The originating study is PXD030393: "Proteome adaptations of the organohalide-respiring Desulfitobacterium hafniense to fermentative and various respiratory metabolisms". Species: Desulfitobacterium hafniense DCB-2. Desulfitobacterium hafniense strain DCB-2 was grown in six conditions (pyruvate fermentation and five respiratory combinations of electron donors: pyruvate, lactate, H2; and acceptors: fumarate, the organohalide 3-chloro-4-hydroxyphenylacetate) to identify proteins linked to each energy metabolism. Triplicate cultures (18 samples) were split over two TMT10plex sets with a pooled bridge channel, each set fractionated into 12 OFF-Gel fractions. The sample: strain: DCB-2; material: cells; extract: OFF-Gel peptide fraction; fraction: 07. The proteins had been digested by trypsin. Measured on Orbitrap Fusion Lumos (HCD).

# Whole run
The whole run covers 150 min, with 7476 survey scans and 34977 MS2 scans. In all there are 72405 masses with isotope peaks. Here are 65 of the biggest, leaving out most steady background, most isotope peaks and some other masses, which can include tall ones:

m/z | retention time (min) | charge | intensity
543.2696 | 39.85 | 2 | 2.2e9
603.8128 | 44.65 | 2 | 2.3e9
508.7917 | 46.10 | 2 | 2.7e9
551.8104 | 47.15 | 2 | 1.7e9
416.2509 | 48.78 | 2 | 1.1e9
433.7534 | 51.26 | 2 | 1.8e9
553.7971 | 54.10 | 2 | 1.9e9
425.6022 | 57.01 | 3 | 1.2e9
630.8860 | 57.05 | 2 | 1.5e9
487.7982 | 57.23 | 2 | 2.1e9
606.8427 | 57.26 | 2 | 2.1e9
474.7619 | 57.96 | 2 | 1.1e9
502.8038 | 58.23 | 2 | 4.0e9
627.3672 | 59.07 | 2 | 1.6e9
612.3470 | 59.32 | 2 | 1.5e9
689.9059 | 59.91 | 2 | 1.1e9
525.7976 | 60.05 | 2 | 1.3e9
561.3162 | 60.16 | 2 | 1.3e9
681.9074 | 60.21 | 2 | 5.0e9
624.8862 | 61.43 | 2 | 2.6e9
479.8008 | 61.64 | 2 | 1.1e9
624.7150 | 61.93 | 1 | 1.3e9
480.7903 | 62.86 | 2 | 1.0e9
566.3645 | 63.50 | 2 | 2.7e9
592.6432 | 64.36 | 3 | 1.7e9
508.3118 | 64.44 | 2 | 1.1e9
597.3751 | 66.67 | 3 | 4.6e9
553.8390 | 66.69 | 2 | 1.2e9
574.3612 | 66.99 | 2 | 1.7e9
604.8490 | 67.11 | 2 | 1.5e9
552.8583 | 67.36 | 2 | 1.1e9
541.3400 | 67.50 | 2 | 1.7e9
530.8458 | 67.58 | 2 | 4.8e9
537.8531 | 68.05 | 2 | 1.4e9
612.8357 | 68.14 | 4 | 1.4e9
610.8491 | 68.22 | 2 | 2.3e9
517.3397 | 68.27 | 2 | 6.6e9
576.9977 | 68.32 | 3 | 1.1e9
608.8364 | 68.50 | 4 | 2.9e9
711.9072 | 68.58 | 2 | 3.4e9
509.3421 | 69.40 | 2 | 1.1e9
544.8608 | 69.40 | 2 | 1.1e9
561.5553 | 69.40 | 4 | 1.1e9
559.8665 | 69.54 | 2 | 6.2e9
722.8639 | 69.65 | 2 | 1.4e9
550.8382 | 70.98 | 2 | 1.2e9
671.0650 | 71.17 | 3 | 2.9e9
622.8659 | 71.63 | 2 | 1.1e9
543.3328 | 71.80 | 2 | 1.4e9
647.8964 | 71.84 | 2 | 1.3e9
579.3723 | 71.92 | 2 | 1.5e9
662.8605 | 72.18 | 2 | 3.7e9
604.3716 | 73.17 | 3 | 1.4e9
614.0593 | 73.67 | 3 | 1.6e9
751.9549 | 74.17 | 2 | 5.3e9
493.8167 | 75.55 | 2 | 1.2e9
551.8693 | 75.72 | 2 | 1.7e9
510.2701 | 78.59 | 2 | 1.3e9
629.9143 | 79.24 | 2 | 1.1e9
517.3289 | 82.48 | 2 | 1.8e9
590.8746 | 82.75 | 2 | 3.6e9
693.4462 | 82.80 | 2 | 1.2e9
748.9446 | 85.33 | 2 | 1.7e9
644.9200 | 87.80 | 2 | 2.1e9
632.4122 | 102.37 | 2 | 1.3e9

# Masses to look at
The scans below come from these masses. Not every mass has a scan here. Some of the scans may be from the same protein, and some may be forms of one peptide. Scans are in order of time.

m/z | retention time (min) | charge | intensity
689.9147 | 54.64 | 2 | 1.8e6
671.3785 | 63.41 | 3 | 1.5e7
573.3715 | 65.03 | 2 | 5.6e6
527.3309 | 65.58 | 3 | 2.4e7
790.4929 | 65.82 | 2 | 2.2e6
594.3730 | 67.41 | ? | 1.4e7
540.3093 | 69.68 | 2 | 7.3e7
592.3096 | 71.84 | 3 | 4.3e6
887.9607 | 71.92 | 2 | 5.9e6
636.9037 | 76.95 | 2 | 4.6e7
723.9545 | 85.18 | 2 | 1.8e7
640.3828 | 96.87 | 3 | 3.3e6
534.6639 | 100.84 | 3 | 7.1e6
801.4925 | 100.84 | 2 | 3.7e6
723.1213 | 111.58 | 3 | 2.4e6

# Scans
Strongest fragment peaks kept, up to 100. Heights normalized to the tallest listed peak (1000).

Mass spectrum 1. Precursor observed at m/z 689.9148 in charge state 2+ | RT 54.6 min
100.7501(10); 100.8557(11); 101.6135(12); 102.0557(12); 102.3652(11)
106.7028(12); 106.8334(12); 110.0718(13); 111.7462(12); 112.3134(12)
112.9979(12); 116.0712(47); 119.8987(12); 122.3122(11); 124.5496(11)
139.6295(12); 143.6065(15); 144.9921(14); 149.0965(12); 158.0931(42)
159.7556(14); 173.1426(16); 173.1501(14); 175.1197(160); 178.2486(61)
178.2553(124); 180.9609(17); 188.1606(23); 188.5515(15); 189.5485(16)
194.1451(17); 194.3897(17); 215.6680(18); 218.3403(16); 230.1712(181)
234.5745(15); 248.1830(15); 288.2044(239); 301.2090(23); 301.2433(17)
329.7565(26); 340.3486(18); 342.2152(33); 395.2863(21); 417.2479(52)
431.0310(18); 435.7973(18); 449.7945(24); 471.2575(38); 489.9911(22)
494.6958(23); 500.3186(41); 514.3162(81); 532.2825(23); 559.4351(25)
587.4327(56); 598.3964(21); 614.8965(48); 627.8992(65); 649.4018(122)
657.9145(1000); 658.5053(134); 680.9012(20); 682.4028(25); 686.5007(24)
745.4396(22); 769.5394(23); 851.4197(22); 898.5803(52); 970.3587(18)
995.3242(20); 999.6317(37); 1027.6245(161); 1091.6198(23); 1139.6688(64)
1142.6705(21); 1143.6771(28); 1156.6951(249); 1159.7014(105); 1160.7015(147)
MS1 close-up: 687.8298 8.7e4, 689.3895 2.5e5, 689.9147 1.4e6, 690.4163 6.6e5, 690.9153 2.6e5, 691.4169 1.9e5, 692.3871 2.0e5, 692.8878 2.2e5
Candidate sequences:
1) [+229.1629]-K[+229.1629]VM[+15.9949]EEIR - strong
Source protein: ATPase AAA-2 domain protein (Dhaf_0389, B8G1T3)
Interpreted peaks: 175.12 -> y1, 288.20 -> y2, 417.25 -> y3, 587.43 -> b1, 686.50 -> b2, 1091.62 -> b5, 158.09 -> y1-NH3, 769.54 -> b3-CH4SO, 898.58 -> b4-CH4SO, 1027.62 -> b5-CH4SO, 559.44 -> a1, 658.51 -> a2, 657.91 -> parent-CH4SO^2, 102.06 -> imm(E), 230.17 -> intact tag

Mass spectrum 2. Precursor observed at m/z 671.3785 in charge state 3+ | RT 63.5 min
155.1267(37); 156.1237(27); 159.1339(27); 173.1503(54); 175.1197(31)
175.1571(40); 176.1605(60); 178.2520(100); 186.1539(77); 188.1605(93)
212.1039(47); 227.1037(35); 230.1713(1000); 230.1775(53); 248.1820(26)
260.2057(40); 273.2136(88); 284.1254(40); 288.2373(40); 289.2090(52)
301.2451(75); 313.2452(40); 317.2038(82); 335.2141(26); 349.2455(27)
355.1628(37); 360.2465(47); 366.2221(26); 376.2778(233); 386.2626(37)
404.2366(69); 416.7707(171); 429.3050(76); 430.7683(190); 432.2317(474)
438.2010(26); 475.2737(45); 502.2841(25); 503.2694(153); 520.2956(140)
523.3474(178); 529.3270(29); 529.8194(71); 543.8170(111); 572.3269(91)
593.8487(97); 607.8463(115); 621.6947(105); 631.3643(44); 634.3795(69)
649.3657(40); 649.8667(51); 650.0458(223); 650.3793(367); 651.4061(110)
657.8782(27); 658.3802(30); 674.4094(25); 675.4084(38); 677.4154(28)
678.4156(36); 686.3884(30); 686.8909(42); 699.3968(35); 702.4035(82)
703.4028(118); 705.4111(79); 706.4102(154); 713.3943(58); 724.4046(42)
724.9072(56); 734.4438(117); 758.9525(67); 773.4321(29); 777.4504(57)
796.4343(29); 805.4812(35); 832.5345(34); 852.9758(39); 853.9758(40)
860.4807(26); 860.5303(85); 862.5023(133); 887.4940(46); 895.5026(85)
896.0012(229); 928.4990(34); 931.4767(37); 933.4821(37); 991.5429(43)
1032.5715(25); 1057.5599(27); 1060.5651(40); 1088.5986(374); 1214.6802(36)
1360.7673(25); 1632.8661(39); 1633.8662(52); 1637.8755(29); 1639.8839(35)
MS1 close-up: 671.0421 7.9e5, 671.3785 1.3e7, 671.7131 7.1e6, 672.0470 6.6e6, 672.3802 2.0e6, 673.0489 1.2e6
Candidate sequences:
1) [+229.1629]-SDAK[+229.1629]PEGAM[+15.9949]QFK[+229.1629] - very strong
Source protein: DUF169 domain-containing protein (Dhaf_2252, B8FSS2)
Interpreted peaks: 376.28 -> y1, 523.35 -> y2, 651.41 -> y3, 317.20 -> b1, 432.23 -> b2, 503.27 -> b3, 860.53 -> b4, 430.77 -> b4^2, 543.82 -> b6^2, 572.33 -> b7^2, 1214.68 -> b8, 607.85 -> b8^2, 634.38 -> y3-NH3, 734.44 -> y4-CH4SO, 805.48 -> y5-CH4SO, 862.50 -> y6-CH4SO, 991.54 -> y7-CH4SO, 1088.60 -> y8-CH4SO, 289.21 -> a1, 404.24 -> a2, 475.27 -> a3, 832.53 -> a4, 650.05 -> parent-CH4SO^3, 284.13 -> internal PEG, 355.16 -> internal PEGA, 230.17 -> intact tag, 650.38 -> parent-CH4SO^3 iso1

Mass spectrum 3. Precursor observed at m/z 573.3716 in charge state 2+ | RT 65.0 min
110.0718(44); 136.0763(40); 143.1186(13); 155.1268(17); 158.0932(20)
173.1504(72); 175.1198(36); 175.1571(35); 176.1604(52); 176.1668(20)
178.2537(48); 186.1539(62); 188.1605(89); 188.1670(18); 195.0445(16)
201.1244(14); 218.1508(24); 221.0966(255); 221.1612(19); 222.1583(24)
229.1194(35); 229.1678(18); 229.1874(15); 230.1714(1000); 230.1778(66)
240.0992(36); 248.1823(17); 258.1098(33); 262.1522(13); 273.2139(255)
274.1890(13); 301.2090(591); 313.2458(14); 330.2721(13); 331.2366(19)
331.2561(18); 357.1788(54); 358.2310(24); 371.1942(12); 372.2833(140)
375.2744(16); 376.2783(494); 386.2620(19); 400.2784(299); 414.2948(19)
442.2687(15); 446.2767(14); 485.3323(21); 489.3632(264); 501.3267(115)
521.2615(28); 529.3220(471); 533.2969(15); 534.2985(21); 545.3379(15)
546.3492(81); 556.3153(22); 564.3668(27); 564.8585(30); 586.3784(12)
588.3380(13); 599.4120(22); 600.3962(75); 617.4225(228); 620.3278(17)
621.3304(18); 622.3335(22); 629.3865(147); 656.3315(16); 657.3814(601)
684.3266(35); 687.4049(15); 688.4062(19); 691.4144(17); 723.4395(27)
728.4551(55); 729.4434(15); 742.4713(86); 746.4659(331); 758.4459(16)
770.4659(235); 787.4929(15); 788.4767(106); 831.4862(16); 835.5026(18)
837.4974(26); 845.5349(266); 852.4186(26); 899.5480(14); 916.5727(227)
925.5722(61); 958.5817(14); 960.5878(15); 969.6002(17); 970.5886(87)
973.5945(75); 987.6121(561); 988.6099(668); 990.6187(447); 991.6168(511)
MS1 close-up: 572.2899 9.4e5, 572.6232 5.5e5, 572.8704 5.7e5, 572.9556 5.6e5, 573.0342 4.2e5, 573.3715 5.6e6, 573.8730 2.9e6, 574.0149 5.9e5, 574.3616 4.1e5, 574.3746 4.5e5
Candidate sequences: no confident match

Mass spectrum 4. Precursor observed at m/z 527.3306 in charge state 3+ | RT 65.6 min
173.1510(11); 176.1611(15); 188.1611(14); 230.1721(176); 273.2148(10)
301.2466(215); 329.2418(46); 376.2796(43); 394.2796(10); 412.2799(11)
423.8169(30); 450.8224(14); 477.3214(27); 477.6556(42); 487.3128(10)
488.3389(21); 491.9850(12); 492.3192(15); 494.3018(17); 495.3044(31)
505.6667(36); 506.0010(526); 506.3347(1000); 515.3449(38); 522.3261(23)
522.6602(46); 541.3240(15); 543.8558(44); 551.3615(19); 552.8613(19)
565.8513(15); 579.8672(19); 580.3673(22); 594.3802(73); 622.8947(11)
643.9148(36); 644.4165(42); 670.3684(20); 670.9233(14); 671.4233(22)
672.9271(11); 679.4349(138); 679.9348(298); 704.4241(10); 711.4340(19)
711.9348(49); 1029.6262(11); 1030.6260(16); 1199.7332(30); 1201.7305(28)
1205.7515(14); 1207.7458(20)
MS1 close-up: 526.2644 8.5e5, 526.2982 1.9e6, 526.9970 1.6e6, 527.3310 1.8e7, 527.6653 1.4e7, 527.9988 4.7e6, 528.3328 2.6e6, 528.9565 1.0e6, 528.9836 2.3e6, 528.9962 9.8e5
Candidate sequences:
1) [+229.1629]-VM[+15.9949]EELK[+229.1629]K[+229.1629] - strong
Source protein: ATPase AAA-2 domain protein (Dhaf_0389, B8G1T3)
Interpreted peaks: 376.28 -> y1, 423.82 -> y3^2, 488.34 -> y4^2, 552.86 -> y5^2, 329.24 -> b1, 543.86 -> y5-H2O^2, 412.28 -> b2-CH4SO, 541.32 -> b3-CH4SO, 670.37 -> b4-CH4SO, 301.25 -> a1, 506.00 -> parent-CH4SO^3, 230.17 -> intact tag

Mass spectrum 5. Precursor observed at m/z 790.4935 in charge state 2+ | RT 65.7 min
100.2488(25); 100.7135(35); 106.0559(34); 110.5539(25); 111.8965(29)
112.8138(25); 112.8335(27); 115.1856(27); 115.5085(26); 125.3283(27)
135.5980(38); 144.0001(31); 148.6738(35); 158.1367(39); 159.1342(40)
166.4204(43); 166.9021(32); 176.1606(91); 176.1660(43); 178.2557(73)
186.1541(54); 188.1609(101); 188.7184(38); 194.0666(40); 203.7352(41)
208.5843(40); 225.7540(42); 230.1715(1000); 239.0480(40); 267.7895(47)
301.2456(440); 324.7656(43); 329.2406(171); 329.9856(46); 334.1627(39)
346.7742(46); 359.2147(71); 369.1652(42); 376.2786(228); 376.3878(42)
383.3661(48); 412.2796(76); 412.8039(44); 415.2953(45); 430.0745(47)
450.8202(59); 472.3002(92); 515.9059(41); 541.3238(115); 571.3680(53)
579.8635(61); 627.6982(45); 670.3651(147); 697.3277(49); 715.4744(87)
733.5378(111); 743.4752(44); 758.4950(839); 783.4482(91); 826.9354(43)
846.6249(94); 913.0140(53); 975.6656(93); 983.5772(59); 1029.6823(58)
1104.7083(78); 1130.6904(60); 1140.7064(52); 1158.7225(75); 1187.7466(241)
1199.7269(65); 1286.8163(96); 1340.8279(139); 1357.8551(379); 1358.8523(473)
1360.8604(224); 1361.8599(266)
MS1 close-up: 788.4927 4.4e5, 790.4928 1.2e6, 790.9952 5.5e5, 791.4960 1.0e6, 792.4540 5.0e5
Candidate sequences:
1) [+229.1629]-VM[+15.9949]EELK[+229.1629]K[+229.1629] - very strong
Source protein: ATPase AAA-2 domain protein (Dhaf_0389, B8G1T3)
Interpreted peaks: 376.28 -> y1, 733.54 -> y2, 846.62 -> y3, 975.67 -> y4, 1104.71 -> y5, 329.24 -> b1, 1187.75 -> y6-CH4SO, 412.28 -> b2-CH4SO, 541.32 -> b3-CH4SO, 670.37 -> b4-CH4SO, 783.45 -> b5-CH4SO, 1140.71 -> b6-CH4SO, 301.25 -> a1, 758.50 -> parent-CH4SO^2, 230.17 -> intact tag

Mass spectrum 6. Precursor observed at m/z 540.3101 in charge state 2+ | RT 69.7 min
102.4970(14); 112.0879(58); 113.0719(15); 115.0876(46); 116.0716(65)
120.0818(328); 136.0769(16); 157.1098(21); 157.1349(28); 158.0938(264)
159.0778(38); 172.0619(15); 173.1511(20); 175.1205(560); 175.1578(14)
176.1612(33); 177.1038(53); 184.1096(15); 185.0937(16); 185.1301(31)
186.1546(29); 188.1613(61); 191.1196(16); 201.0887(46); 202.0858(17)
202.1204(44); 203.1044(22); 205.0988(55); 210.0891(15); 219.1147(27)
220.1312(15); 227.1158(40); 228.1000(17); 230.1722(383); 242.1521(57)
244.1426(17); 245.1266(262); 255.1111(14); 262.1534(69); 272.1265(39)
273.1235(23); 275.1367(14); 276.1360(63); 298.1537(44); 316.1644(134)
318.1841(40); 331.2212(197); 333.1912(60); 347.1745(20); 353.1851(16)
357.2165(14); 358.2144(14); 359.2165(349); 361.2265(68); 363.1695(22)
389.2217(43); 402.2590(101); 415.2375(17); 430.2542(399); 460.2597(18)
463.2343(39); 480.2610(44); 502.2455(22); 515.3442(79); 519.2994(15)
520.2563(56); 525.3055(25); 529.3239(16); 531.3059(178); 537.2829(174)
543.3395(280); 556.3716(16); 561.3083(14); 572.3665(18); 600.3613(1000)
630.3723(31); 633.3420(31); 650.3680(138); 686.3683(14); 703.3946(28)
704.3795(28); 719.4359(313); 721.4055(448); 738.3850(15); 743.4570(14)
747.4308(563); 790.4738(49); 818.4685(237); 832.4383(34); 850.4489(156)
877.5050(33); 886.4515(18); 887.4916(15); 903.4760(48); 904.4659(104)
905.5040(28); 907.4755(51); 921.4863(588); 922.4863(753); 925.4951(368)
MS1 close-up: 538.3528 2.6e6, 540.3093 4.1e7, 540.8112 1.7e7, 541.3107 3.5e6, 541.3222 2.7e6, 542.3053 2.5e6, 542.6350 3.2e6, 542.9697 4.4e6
Candidate sequences:
1) [+229.1629]-EALGFASR - very strong
Source protein: ATPase AAA-2 domain protein (Dhaf_0389, B8G1T3)
Interpreted peaks: 175.12 -> y1, 262.15 -> y2, 333.19 -> y3, 480.26 -> y4, 537.28 -> y5, 650.37 -> y6, 721.41 -> y7, 359.22 -> b1, 430.25 -> b2, 543.34 -> b3, 600.36 -> b4, 747.43 -> b5, 818.47 -> b6, 905.50 -> b7, 157.11 -> y1-H2O, 158.09 -> y1-NH3, 244.14 -> y2-H2O, 245.13 -> y2-NH3, 316.16 -> y3-NH3, 463.23 -> y4-NH3, 520.26 -> y5-NH3, 633.34 -> y6-NH3, 703.39 -> y7-H2O, 704.38 -> y7-NH3, 887.49 -> b7-H2O, 331.22 -> a1, 402.26 -> a2, 515.34 -> a3, 572.37 -> a4, 719.44 -> a5, 790.47 -> a6, 877.51 -> a7, 531.31 -> parent-H2O^2, 157.13 -> internal AL-CO, 159.08 -> internal AS, 177.10 -> internal GF-CO, 185.13 -> internal AL, 191.12 -> internal FA-CO, 205.10 -> internal GF, 219.11 -> internal FA, 242.15 -> internal ALG, 276.14 -> internal GFA, 318.18 -> internal LGF, 363.17 -> internal GFAS, 389.22 -> internal ALGF, 112.09 -> imm(R-NH3), 120.08 -> imm(F), 230.17 -> intact tag
Probably mixed in: [+229.1629]-IGETIYR, 2+, precursor 540.82. Ions: 529.32 -> b3, 630.37 -> b4, 738.39 -> y6, 743.46 -> b5

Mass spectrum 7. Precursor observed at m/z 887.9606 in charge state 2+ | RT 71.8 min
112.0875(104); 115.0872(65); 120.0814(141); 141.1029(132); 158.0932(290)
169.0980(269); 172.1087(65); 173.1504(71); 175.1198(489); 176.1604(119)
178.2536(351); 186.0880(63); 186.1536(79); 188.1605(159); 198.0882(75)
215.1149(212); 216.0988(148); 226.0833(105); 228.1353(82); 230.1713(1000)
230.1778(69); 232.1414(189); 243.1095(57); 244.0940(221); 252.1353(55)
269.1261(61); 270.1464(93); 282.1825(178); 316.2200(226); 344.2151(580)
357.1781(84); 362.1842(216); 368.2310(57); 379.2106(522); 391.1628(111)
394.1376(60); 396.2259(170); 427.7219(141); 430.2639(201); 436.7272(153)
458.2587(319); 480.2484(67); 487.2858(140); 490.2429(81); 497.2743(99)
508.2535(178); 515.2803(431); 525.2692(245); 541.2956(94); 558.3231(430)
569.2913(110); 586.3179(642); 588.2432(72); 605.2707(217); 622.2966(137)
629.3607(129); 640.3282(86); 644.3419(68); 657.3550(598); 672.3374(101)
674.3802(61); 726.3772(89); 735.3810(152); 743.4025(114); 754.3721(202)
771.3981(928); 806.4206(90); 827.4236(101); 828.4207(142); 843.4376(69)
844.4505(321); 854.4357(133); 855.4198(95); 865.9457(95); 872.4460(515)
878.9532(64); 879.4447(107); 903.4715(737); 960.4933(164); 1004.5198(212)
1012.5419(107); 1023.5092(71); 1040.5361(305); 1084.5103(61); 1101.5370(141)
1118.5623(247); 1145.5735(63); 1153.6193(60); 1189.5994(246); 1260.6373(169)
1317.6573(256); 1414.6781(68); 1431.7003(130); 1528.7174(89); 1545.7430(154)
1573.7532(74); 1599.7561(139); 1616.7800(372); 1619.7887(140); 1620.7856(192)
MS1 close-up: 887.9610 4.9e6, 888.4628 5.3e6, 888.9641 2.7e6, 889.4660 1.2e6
Candidate sequences:
1) [+229.1629]-NNGAANTPALNEFGR - very strong
Source protein: ATPase AAA-2 domain protein (Dhaf_0389, B8G1T3)
Interpreted peaks: 175.12 -> y1, 232.14 -> y2, 379.21 -> y3, 508.25 -> y4, 622.30 -> y5, 735.38 -> y6, 806.42 -> y7, 903.47 -> y8, 1004.52 -> y9, 1118.56 -> y10, 1189.60 -> y11, 1260.64 -> y12, 1317.66 -> y13, 1431.70 -> y14, 344.22 -> b1, 458.26 -> b2, 515.28 -> b3, 586.32 -> b4, 657.36 -> b5, 771.40 -> b6, 872.45 -> b7, 1040.54 -> b9, 1153.62 -> b10, 158.09 -> y1-NH3, 215.11 -> y2-NH3, 362.18 -> y3-NH3, 490.24 -> y4-H2O, 605.27 -> y5-NH3, 1101.54 -> y10-NH3, 1414.68 -> y14-NH3, 497.27 -> b3-H2O, 569.29 -> b4-NH3, 640.33 -> b5-NH3, 754.37 -> b6-NH3, 854.44 -> b7-H2O, 855.42 -> b7-NH3, 1023.51 -> b9-NH3, 316.22 -> a1, 430.26 -> a2, 487.29 -> a3, 558.32 -> a4, 629.36 -> a5, 743.40 -> a6, 844.45 -> a7, 1012.54 -> a9, 878.95 -> parent-H2O^2, 879.44 -> parent-NH3^2, 141.10 -> internal PA-CO, 169.10 -> internal PA, 186.09 -> internal AN, 198.09 -> internal NT-H2O, 216.10 -> internal NT, 226.08 -> internal NE-H2O, 228.14 -> internal LN, 243.11 -> internal NGA, 244.09 -> internal NE, 252.14 -> internal TPA-H2O, 270.15 -> internal TPA, 282.18 -> internal PAL, 357.18 -> internal LNE, 391.16 -> internal NEF, 396.23 -> internal PALN, 525.27 -> internal PALNE, 672.34 -> internal PALNEF, 112.09 -> imm(R-NH3), 120.08 -> imm(F), 230.17 -> intact tag

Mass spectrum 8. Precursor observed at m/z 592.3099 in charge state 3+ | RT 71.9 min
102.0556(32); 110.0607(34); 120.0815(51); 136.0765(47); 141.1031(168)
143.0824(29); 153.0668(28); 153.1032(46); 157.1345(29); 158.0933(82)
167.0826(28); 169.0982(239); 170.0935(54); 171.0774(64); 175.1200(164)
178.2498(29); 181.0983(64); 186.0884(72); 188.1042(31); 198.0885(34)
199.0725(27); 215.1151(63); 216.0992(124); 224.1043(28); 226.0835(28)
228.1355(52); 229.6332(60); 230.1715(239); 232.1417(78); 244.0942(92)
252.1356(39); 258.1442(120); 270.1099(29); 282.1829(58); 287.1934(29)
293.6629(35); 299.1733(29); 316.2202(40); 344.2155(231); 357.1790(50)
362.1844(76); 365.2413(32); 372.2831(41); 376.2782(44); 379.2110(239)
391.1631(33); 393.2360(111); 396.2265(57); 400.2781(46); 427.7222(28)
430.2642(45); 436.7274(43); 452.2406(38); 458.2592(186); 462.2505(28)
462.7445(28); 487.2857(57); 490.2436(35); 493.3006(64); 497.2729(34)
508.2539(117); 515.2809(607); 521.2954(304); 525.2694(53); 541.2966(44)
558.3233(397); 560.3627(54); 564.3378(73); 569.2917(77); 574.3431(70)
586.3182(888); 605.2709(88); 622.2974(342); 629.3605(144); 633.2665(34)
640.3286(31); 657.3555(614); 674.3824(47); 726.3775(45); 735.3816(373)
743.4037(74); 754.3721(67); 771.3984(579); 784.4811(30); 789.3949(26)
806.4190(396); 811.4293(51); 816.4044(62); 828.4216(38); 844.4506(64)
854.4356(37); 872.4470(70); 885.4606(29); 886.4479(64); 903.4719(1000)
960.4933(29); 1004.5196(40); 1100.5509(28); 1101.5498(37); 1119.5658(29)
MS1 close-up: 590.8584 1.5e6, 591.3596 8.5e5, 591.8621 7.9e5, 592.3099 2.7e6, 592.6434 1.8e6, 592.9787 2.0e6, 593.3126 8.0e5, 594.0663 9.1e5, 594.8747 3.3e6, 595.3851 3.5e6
The same neutral mass as scan 7, at another charge and at about the same time. Recurring here: scan 7's y2, y3, y4, y5, y6, y7, y8 and y9.
Candidate sequences:
1) [+229.1629]-NNGAANTPALNEFGR - very strong
Source protein: ATPase AAA-2 domain protein (Dhaf_0389, B8G1T3)
Interpreted peaks: 175.12 -> y1, 232.14 -> y2, 379.21 -> y3, 508.25 -> y4, 622.30 -> y5, 735.38 -> y6, 806.42 -> y7, 903.47 -> y8, 452.24 -> y8^2, 1004.52 -> y9, 344.22 -> b1, 458.26 -> b2, 515.28 -> b3, 586.32 -> b4, 657.36 -> b5, 771.40 -> b6, 872.45 -> b7, 158.09 -> y1-NH3, 215.12 -> y2-NH3, 362.18 -> y3-NH3, 490.24 -> y4-H2O, 605.27 -> y5-NH3, 789.39 -> y7-NH3, 885.46 -> y8-H2O, 886.45 -> y8-NH3, 1100.55 -> y10-H2O, 497.27 -> b3-H2O, 569.29 -> b4-NH3, 640.33 -> b5-NH3, 754.37 -> b6-NH3, 854.44 -> b7-H2O, 316.22 -> a1, 430.26 -> a2, 487.29 -> a3, 558.32 -> a4, 629.36 -> a5, 743.40 -> a6, 844.45 -> a7, 141.10 -> internal PA-CO, 143.08 -> internal AA, 169.10 -> internal PA, 186.09 -> internal AN, 188.10 -> internal NT-CO, 198.09 -> internal NT-H2O, 216.10 -> internal NT, 226.08 -> internal NE-H2O, 228.14 -> internal LN, 244.09 -> internal NE, 282.18 -> internal PAL, 299.17 -> internal ALN, 357.18 -> internal LNE, 391.16 -> internal NEF, 396.23 -> internal PALN, 525.27 -> internal PALNE, 102.06 -> imm(E), 120.08 -> imm(F), 230.17 -> intact tag, 1101.55 -> y10-H2O iso1

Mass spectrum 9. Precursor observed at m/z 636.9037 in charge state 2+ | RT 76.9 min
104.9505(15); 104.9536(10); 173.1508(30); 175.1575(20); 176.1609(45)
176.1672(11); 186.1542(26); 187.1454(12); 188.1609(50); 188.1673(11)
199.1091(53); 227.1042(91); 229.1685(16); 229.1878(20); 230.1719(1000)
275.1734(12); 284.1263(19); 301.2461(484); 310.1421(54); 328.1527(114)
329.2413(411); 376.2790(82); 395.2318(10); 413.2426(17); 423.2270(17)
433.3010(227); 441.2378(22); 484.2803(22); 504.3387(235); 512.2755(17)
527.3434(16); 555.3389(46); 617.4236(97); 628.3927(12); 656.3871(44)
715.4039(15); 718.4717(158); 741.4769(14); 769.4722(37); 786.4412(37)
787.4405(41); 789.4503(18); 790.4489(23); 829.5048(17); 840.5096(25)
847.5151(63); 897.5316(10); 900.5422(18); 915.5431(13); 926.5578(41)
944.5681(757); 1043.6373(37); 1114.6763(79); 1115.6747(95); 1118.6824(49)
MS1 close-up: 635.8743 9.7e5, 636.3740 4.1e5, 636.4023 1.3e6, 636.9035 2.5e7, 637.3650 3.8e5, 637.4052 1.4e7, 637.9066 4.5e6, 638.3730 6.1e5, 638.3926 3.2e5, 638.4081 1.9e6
Candidate sequences:
1) [+229.1629]-VPETLAGK[+229.1629] - very strong
Source protein: ATPase AAA-2 domain protein (Dhaf_0389, B8G1T3)
Interpreted peaks: 376.28 -> y1, 433.30 -> y2, 504.34 -> y3, 617.42 -> y4, 718.47 -> y5, 847.52 -> y6, 944.57 -> y7, 329.24 -> b1, 555.34 -> b3, 656.39 -> b4, 769.47 -> b5, 840.51 -> b6, 897.53 -> b7, 829.50 -> y6-H2O, 926.56 -> y7-H2O, 301.25 -> a1, 527.34 -> a3, 741.48 -> a5, 628.39 -> parent-NH3^2, 199.11 -> internal PE-CO, 227.10 -> internal PE, 310.14 -> internal PET-H2O, 328.15 -> internal PET, 441.24 -> internal PETL, 512.28 -> internal PETLA, 230.17 -> intact tag

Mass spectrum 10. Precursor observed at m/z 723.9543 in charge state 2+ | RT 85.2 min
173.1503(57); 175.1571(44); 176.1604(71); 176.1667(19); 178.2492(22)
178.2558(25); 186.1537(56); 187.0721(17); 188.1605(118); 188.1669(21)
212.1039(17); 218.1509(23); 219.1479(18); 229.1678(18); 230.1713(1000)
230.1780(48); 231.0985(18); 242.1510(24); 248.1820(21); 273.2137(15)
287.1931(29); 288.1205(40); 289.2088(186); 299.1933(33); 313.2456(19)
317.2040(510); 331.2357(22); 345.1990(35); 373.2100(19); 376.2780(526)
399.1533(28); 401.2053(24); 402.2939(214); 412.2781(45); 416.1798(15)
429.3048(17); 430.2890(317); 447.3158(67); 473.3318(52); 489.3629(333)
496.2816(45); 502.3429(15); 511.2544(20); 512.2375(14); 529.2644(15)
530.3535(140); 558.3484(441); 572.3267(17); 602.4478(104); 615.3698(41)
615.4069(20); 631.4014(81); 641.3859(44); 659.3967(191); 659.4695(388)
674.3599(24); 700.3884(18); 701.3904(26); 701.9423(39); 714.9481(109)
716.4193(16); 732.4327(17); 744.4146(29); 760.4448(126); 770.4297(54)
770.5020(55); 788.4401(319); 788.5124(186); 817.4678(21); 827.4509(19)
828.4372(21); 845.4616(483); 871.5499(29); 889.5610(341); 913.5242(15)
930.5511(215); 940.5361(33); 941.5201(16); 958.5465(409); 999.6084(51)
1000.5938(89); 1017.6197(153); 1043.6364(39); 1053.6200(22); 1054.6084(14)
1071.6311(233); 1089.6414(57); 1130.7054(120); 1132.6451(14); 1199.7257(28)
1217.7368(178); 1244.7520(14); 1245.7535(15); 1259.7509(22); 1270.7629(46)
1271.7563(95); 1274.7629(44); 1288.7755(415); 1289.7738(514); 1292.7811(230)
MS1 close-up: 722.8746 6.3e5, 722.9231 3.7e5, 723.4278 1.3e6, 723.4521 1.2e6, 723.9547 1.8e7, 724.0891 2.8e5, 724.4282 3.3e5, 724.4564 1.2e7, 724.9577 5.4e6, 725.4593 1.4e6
Candidate sequences:
1) [+229.1629]-SLQTEGLLK[+229.1629] - very strong
Source protein: ATPase AAA-2 domain protein (Dhaf_0389, B8G1T3)
Interpreted peaks: 376.28 -> y1, 489.36 -> y2, 602.45 -> y3, 659.47 -> y4, 788.51 -> y5, 889.56 -> y6, 1017.62 -> y7, 1130.71 -> y8, 317.20 -> b1, 430.29 -> b2, 558.35 -> b3, 659.40 -> b4, 788.44 -> b5, 845.46 -> b6, 958.55 -> b7, 1071.63 -> b8, 770.50 -> y5-H2O, 871.55 -> y6-H2O, 999.61 -> y7-H2O, 1000.59 -> y7-NH3, 412.28 -> b2-H2O, 641.39 -> b4-H2O, 770.43 -> b5-H2O, 827.45 -> b6-H2O, 828.44 -> b6-NH3, 940.54 -> b7-H2O, 941.52 -> b7-NH3, 1053.62 -> b8-H2O, 1054.61 -> b8-NH3, 289.21 -> a1, 402.29 -> a2, 530.35 -> a3, 631.40 -> a4, 760.44 -> a5, 817.47 -> a6, 930.55 -> a7, 1043.64 -> a8, 714.95 -> parent-H2O^2, 187.07 -> internal EG, 231.10 -> internal TE, 242.15 -> internal LQ, 288.12 -> internal TEG, 401.21 -> internal TEGL, 416.18 -> internal QTEG, 230.17 -> intact tag

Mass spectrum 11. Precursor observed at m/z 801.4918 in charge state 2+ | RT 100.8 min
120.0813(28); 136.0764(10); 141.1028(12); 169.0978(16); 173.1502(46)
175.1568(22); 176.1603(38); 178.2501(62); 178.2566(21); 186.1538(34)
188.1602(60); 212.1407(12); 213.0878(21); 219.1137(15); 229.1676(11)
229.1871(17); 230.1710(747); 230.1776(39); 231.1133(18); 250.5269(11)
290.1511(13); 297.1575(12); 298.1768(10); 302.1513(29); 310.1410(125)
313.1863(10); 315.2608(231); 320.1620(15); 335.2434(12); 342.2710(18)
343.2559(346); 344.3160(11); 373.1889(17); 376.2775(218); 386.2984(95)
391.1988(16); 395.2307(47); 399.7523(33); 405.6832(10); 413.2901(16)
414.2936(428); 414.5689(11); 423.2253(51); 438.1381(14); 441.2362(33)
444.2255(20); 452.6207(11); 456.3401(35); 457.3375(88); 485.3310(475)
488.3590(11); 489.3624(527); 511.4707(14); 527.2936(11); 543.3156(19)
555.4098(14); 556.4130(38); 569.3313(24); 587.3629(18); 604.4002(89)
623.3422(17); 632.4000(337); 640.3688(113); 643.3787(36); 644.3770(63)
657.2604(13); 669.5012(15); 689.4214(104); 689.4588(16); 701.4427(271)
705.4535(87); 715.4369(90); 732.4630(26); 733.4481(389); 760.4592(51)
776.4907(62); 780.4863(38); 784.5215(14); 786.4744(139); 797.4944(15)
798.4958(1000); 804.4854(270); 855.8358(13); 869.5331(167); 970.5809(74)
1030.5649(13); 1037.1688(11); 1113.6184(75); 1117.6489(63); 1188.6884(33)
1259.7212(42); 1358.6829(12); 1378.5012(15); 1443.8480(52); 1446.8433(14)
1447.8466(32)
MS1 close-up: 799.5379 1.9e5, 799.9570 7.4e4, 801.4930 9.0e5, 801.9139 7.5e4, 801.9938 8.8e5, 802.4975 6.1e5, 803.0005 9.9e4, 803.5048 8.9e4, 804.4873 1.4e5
Candidate sequences:
1) [+229.1629]-LAAFTAPPDLK[+229.1629] - very strong
Source protein: ATPase AAA-2 domain protein (Dhaf_0389, B8G1T3)
Interpreted peaks: 376.28 -> y1, 489.36 -> y2, 701.44 -> y4, 798.50 -> y5, 399.75 -> y5^2, 869.53 -> y6, 970.58 -> y7, 1117.65 -> y8, 1188.69 -> y9, 1259.72 -> y10, 343.26 -> b1, 414.29 -> b2, 485.33 -> b3, 632.40 -> b4, 733.45 -> b5, 804.49 -> b6, 1113.62 -> b9, 587.36 -> y3-NH3, 780.49 -> y5-H2O, 715.44 -> b5-H2O, 786.47 -> b6-H2O, 315.26 -> a1, 386.30 -> a2, 457.34 -> a3, 705.45 -> a5, 776.49 -> a6, 141.10 -> internal AP-CO, 169.10 -> internal AP, 213.09 -> internal PD, 219.11 -> internal AF, 290.15 -> internal AAF, 302.15 -> internal AFT-H2O, 310.14 -> internal PPD, 320.16 -> internal AFT, 391.20 -> internal AAFT, 423.23 -> internal PPDL, 120.08 -> imm(F), 230.17 -> intact tag

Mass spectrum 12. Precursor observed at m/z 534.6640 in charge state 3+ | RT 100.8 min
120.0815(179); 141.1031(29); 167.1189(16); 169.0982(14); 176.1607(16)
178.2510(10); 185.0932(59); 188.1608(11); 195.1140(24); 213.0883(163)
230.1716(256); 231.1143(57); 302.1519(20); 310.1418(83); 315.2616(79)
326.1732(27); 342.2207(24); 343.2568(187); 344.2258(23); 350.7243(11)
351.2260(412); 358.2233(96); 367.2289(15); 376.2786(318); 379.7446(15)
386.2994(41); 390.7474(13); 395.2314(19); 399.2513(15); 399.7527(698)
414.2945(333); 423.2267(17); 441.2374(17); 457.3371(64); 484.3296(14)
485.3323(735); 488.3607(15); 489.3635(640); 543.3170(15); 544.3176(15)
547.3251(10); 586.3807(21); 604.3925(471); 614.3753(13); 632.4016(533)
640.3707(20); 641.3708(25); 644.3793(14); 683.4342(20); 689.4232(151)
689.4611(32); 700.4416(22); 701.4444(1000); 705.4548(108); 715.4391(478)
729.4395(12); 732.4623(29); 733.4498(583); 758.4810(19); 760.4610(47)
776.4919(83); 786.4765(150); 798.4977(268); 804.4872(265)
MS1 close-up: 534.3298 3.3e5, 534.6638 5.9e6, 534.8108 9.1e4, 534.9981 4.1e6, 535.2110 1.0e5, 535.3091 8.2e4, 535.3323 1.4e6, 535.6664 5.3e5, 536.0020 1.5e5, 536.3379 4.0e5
Same neutral mass as scan 11, at another charge and at about the same time. Shared peaks include scan 11's b4, b5, b6, y1, y2, y4, y5 and y5^2.
Candidate sequences:
1) [+229.1629]-LAAFTAPPDLK[+229.1629] - very strong
Source protein: ATPase AAA-2 domain protein (Dhaf_0389, B8G1T3)
Interpreted peaks: 376.28 -> y1, 489.36 -> y2, 604.39 -> y3, 701.44 -> y4, 351.23 -> y4^2, 798.50 -> y5, 399.75 -> y5^2, 343.26 -> b1, 414.29 -> b2, 485.33 -> b3, 632.40 -> b4, 733.45 -> b5, 804.49 -> b6, 586.38 -> y3-H2O, 683.43 -> y4-H2O, 342.22 -> y4-H2O^2, 390.75 -> y5-H2O^2, 715.44 -> b5-H2O, 786.48 -> b6-H2O, 315.26 -> a1, 386.30 -> a2, 457.34 -> a3, 705.45 -> a5, 776.49 -> a6, 141.10 -> internal AP-CO, 167.12 -> internal PP-CO, 169.10 -> internal AP, 185.09 -> internal PD-CO, 195.11 -> internal PP, 213.09 -> internal PD, 310.14 -> internal PPD, 326.17 -> internal PDL, 423.23 -> internal PPDL, 120.08 -> imm(F), 230.17 -> intact tag

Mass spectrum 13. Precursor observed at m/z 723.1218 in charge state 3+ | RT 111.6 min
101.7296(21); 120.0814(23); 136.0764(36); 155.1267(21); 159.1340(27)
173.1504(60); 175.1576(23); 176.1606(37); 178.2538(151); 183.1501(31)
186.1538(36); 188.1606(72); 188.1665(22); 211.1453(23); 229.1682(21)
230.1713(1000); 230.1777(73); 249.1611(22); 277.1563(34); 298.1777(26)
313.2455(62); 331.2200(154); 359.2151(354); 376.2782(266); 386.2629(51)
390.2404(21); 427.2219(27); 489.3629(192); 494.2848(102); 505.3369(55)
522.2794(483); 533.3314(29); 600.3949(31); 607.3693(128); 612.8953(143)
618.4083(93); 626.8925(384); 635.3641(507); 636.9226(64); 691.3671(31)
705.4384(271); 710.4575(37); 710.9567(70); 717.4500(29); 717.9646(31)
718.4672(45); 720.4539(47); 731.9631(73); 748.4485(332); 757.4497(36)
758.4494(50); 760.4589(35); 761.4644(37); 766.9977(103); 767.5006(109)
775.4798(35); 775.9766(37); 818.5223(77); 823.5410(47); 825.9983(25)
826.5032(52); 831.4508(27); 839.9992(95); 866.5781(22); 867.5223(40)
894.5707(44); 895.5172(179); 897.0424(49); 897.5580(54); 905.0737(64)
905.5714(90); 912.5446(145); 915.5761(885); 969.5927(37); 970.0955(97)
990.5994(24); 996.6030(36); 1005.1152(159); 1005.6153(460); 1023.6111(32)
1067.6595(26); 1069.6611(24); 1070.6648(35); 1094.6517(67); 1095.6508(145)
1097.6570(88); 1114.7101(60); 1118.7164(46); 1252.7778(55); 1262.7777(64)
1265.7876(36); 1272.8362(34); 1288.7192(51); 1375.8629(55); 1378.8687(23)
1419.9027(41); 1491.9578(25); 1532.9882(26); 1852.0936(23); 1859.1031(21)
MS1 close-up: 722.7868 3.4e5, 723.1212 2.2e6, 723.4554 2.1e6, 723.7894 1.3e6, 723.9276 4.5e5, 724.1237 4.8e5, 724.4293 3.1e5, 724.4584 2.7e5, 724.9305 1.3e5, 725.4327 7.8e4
Candidate sequences:
1) [+229.1629]-EYIIFK[+229.1629]PLSELK[+229.1629] - very strong
Source protein: DUF169 domain-containing protein (Dhaf_2252, B8FSS2)
Interpreted peaks: 376.28 -> y1, 489.36 -> y2, 618.41 -> y3, 705.44 -> y4, 818.52 -> y5, 915.58 -> y6, 1272.84 -> y7, 636.92 -> y7^2, 1419.90 -> y8, 710.46 -> y8^2, 1532.99 -> y9, 767.00 -> y9^2, 823.54 -> y10^2, 905.07 -> y11^2, 359.22 -> b1, 522.28 -> b2, 635.36 -> b3, 748.45 -> b4, 895.52 -> b5, 1252.78 -> b6, 626.89 -> b6^2, 731.96 -> b8^2, 775.48 -> b9^2, 840.00 -> b10^2, 600.39 -> y3-H2O, 897.56 -> y6-H2O, 331.22 -> a1, 494.28 -> a2, 607.37 -> a3, 720.45 -> a4, 867.52 -> a5, 717.45 -> parent-NH3^3, 183.15 -> internal PL-CO, 211.15 -> internal PL, 249.16 -> internal YI-CO, 277.16 -> internal YI, 298.18 -> internal PLS, 390.24 -> internal YII, 427.22 -> internal PLSE, 505.34 -> internal FK[+229.1629], 120.08 -> imm(F), 136.08 -> imm(Y), 230.17 -> intact tag, 767.50 -> y9^2 iso1, 775.98 -> b9^2 iso1, 905.57 -> y11^2 iso1

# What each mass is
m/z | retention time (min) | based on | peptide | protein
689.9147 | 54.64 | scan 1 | [+229.1629]-K[+229.1629]VM[+15.9949]EEIR | ATPase AAA-2 domain protein (B8G1T3)
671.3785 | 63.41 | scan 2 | [+229.1629]-SDAK[+229.1629]PEGAM[+15.9949]QFK[+229.1629] | DUF169 domain-containing protein (B8FSS2)
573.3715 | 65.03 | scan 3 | unassigned | -
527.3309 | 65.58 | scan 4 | [+229.1629]-VM[+15.9949]EELK[+229.1629]K[+229.1629] | ATPase AAA-2 domain protein (B8G1T3)
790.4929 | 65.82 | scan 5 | [+229.1629]-VM[+15.9949]EELK[+229.1629]K[+229.1629] | ATPase AAA-2 domain protein (B8G1T3)
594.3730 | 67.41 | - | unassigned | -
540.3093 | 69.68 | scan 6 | [+229.1629]-EALGFASR | ATPase AAA-2 domain protein (B8G1T3)
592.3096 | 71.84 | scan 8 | [+229.1629]-NNGAANTPALNEFGR | ATPase AAA-2 domain protein (B8G1T3)
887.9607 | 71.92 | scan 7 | [+229.1629]-NNGAANTPALNEFGR | ATPase AAA-2 domain protein (B8G1T3)
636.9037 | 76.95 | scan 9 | [+229.1629]-VPETLAGK[+229.1629] | ATPase AAA-2 domain protein (B8G1T3)
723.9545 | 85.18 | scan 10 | [+229.1629]-SLQTEGLLK[+229.1629] | ATPase AAA-2 domain protein (B8G1T3)
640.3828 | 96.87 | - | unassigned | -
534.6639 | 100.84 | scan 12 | [+229.1629]-LAAFTAPPDLK[+229.1629] | ATPase AAA-2 domain protein (B8G1T3)
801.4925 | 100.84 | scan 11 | [+229.1629]-LAAFTAPPDLK[+229.1629] | ATPase AAA-2 domain protein (B8G1T3)
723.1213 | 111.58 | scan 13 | [+229.1629]-EYIIFK[+229.1629]PLSELK[+229.1629] | DUF169 domain-containing protein (B8FSS2)

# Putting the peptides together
- Scans 1, 4, 5, 6, 7, 8, 9, 10, 11 and 12: 7 peptides of ATPase AAA-2 domain protein (Dhaf_0389, B8G1T3). These scans cover residues 162-176, 238-245, 271-277, 412-422, 676-683, 697-703 and 721-729 of its 826 residues.
- Scans 2 and 13: 2 peptides of DUF169 domain-containing protein (Dhaf_2252, B8FSS2). These scans cover residues 21-32 and 116-127 of its 238 residues.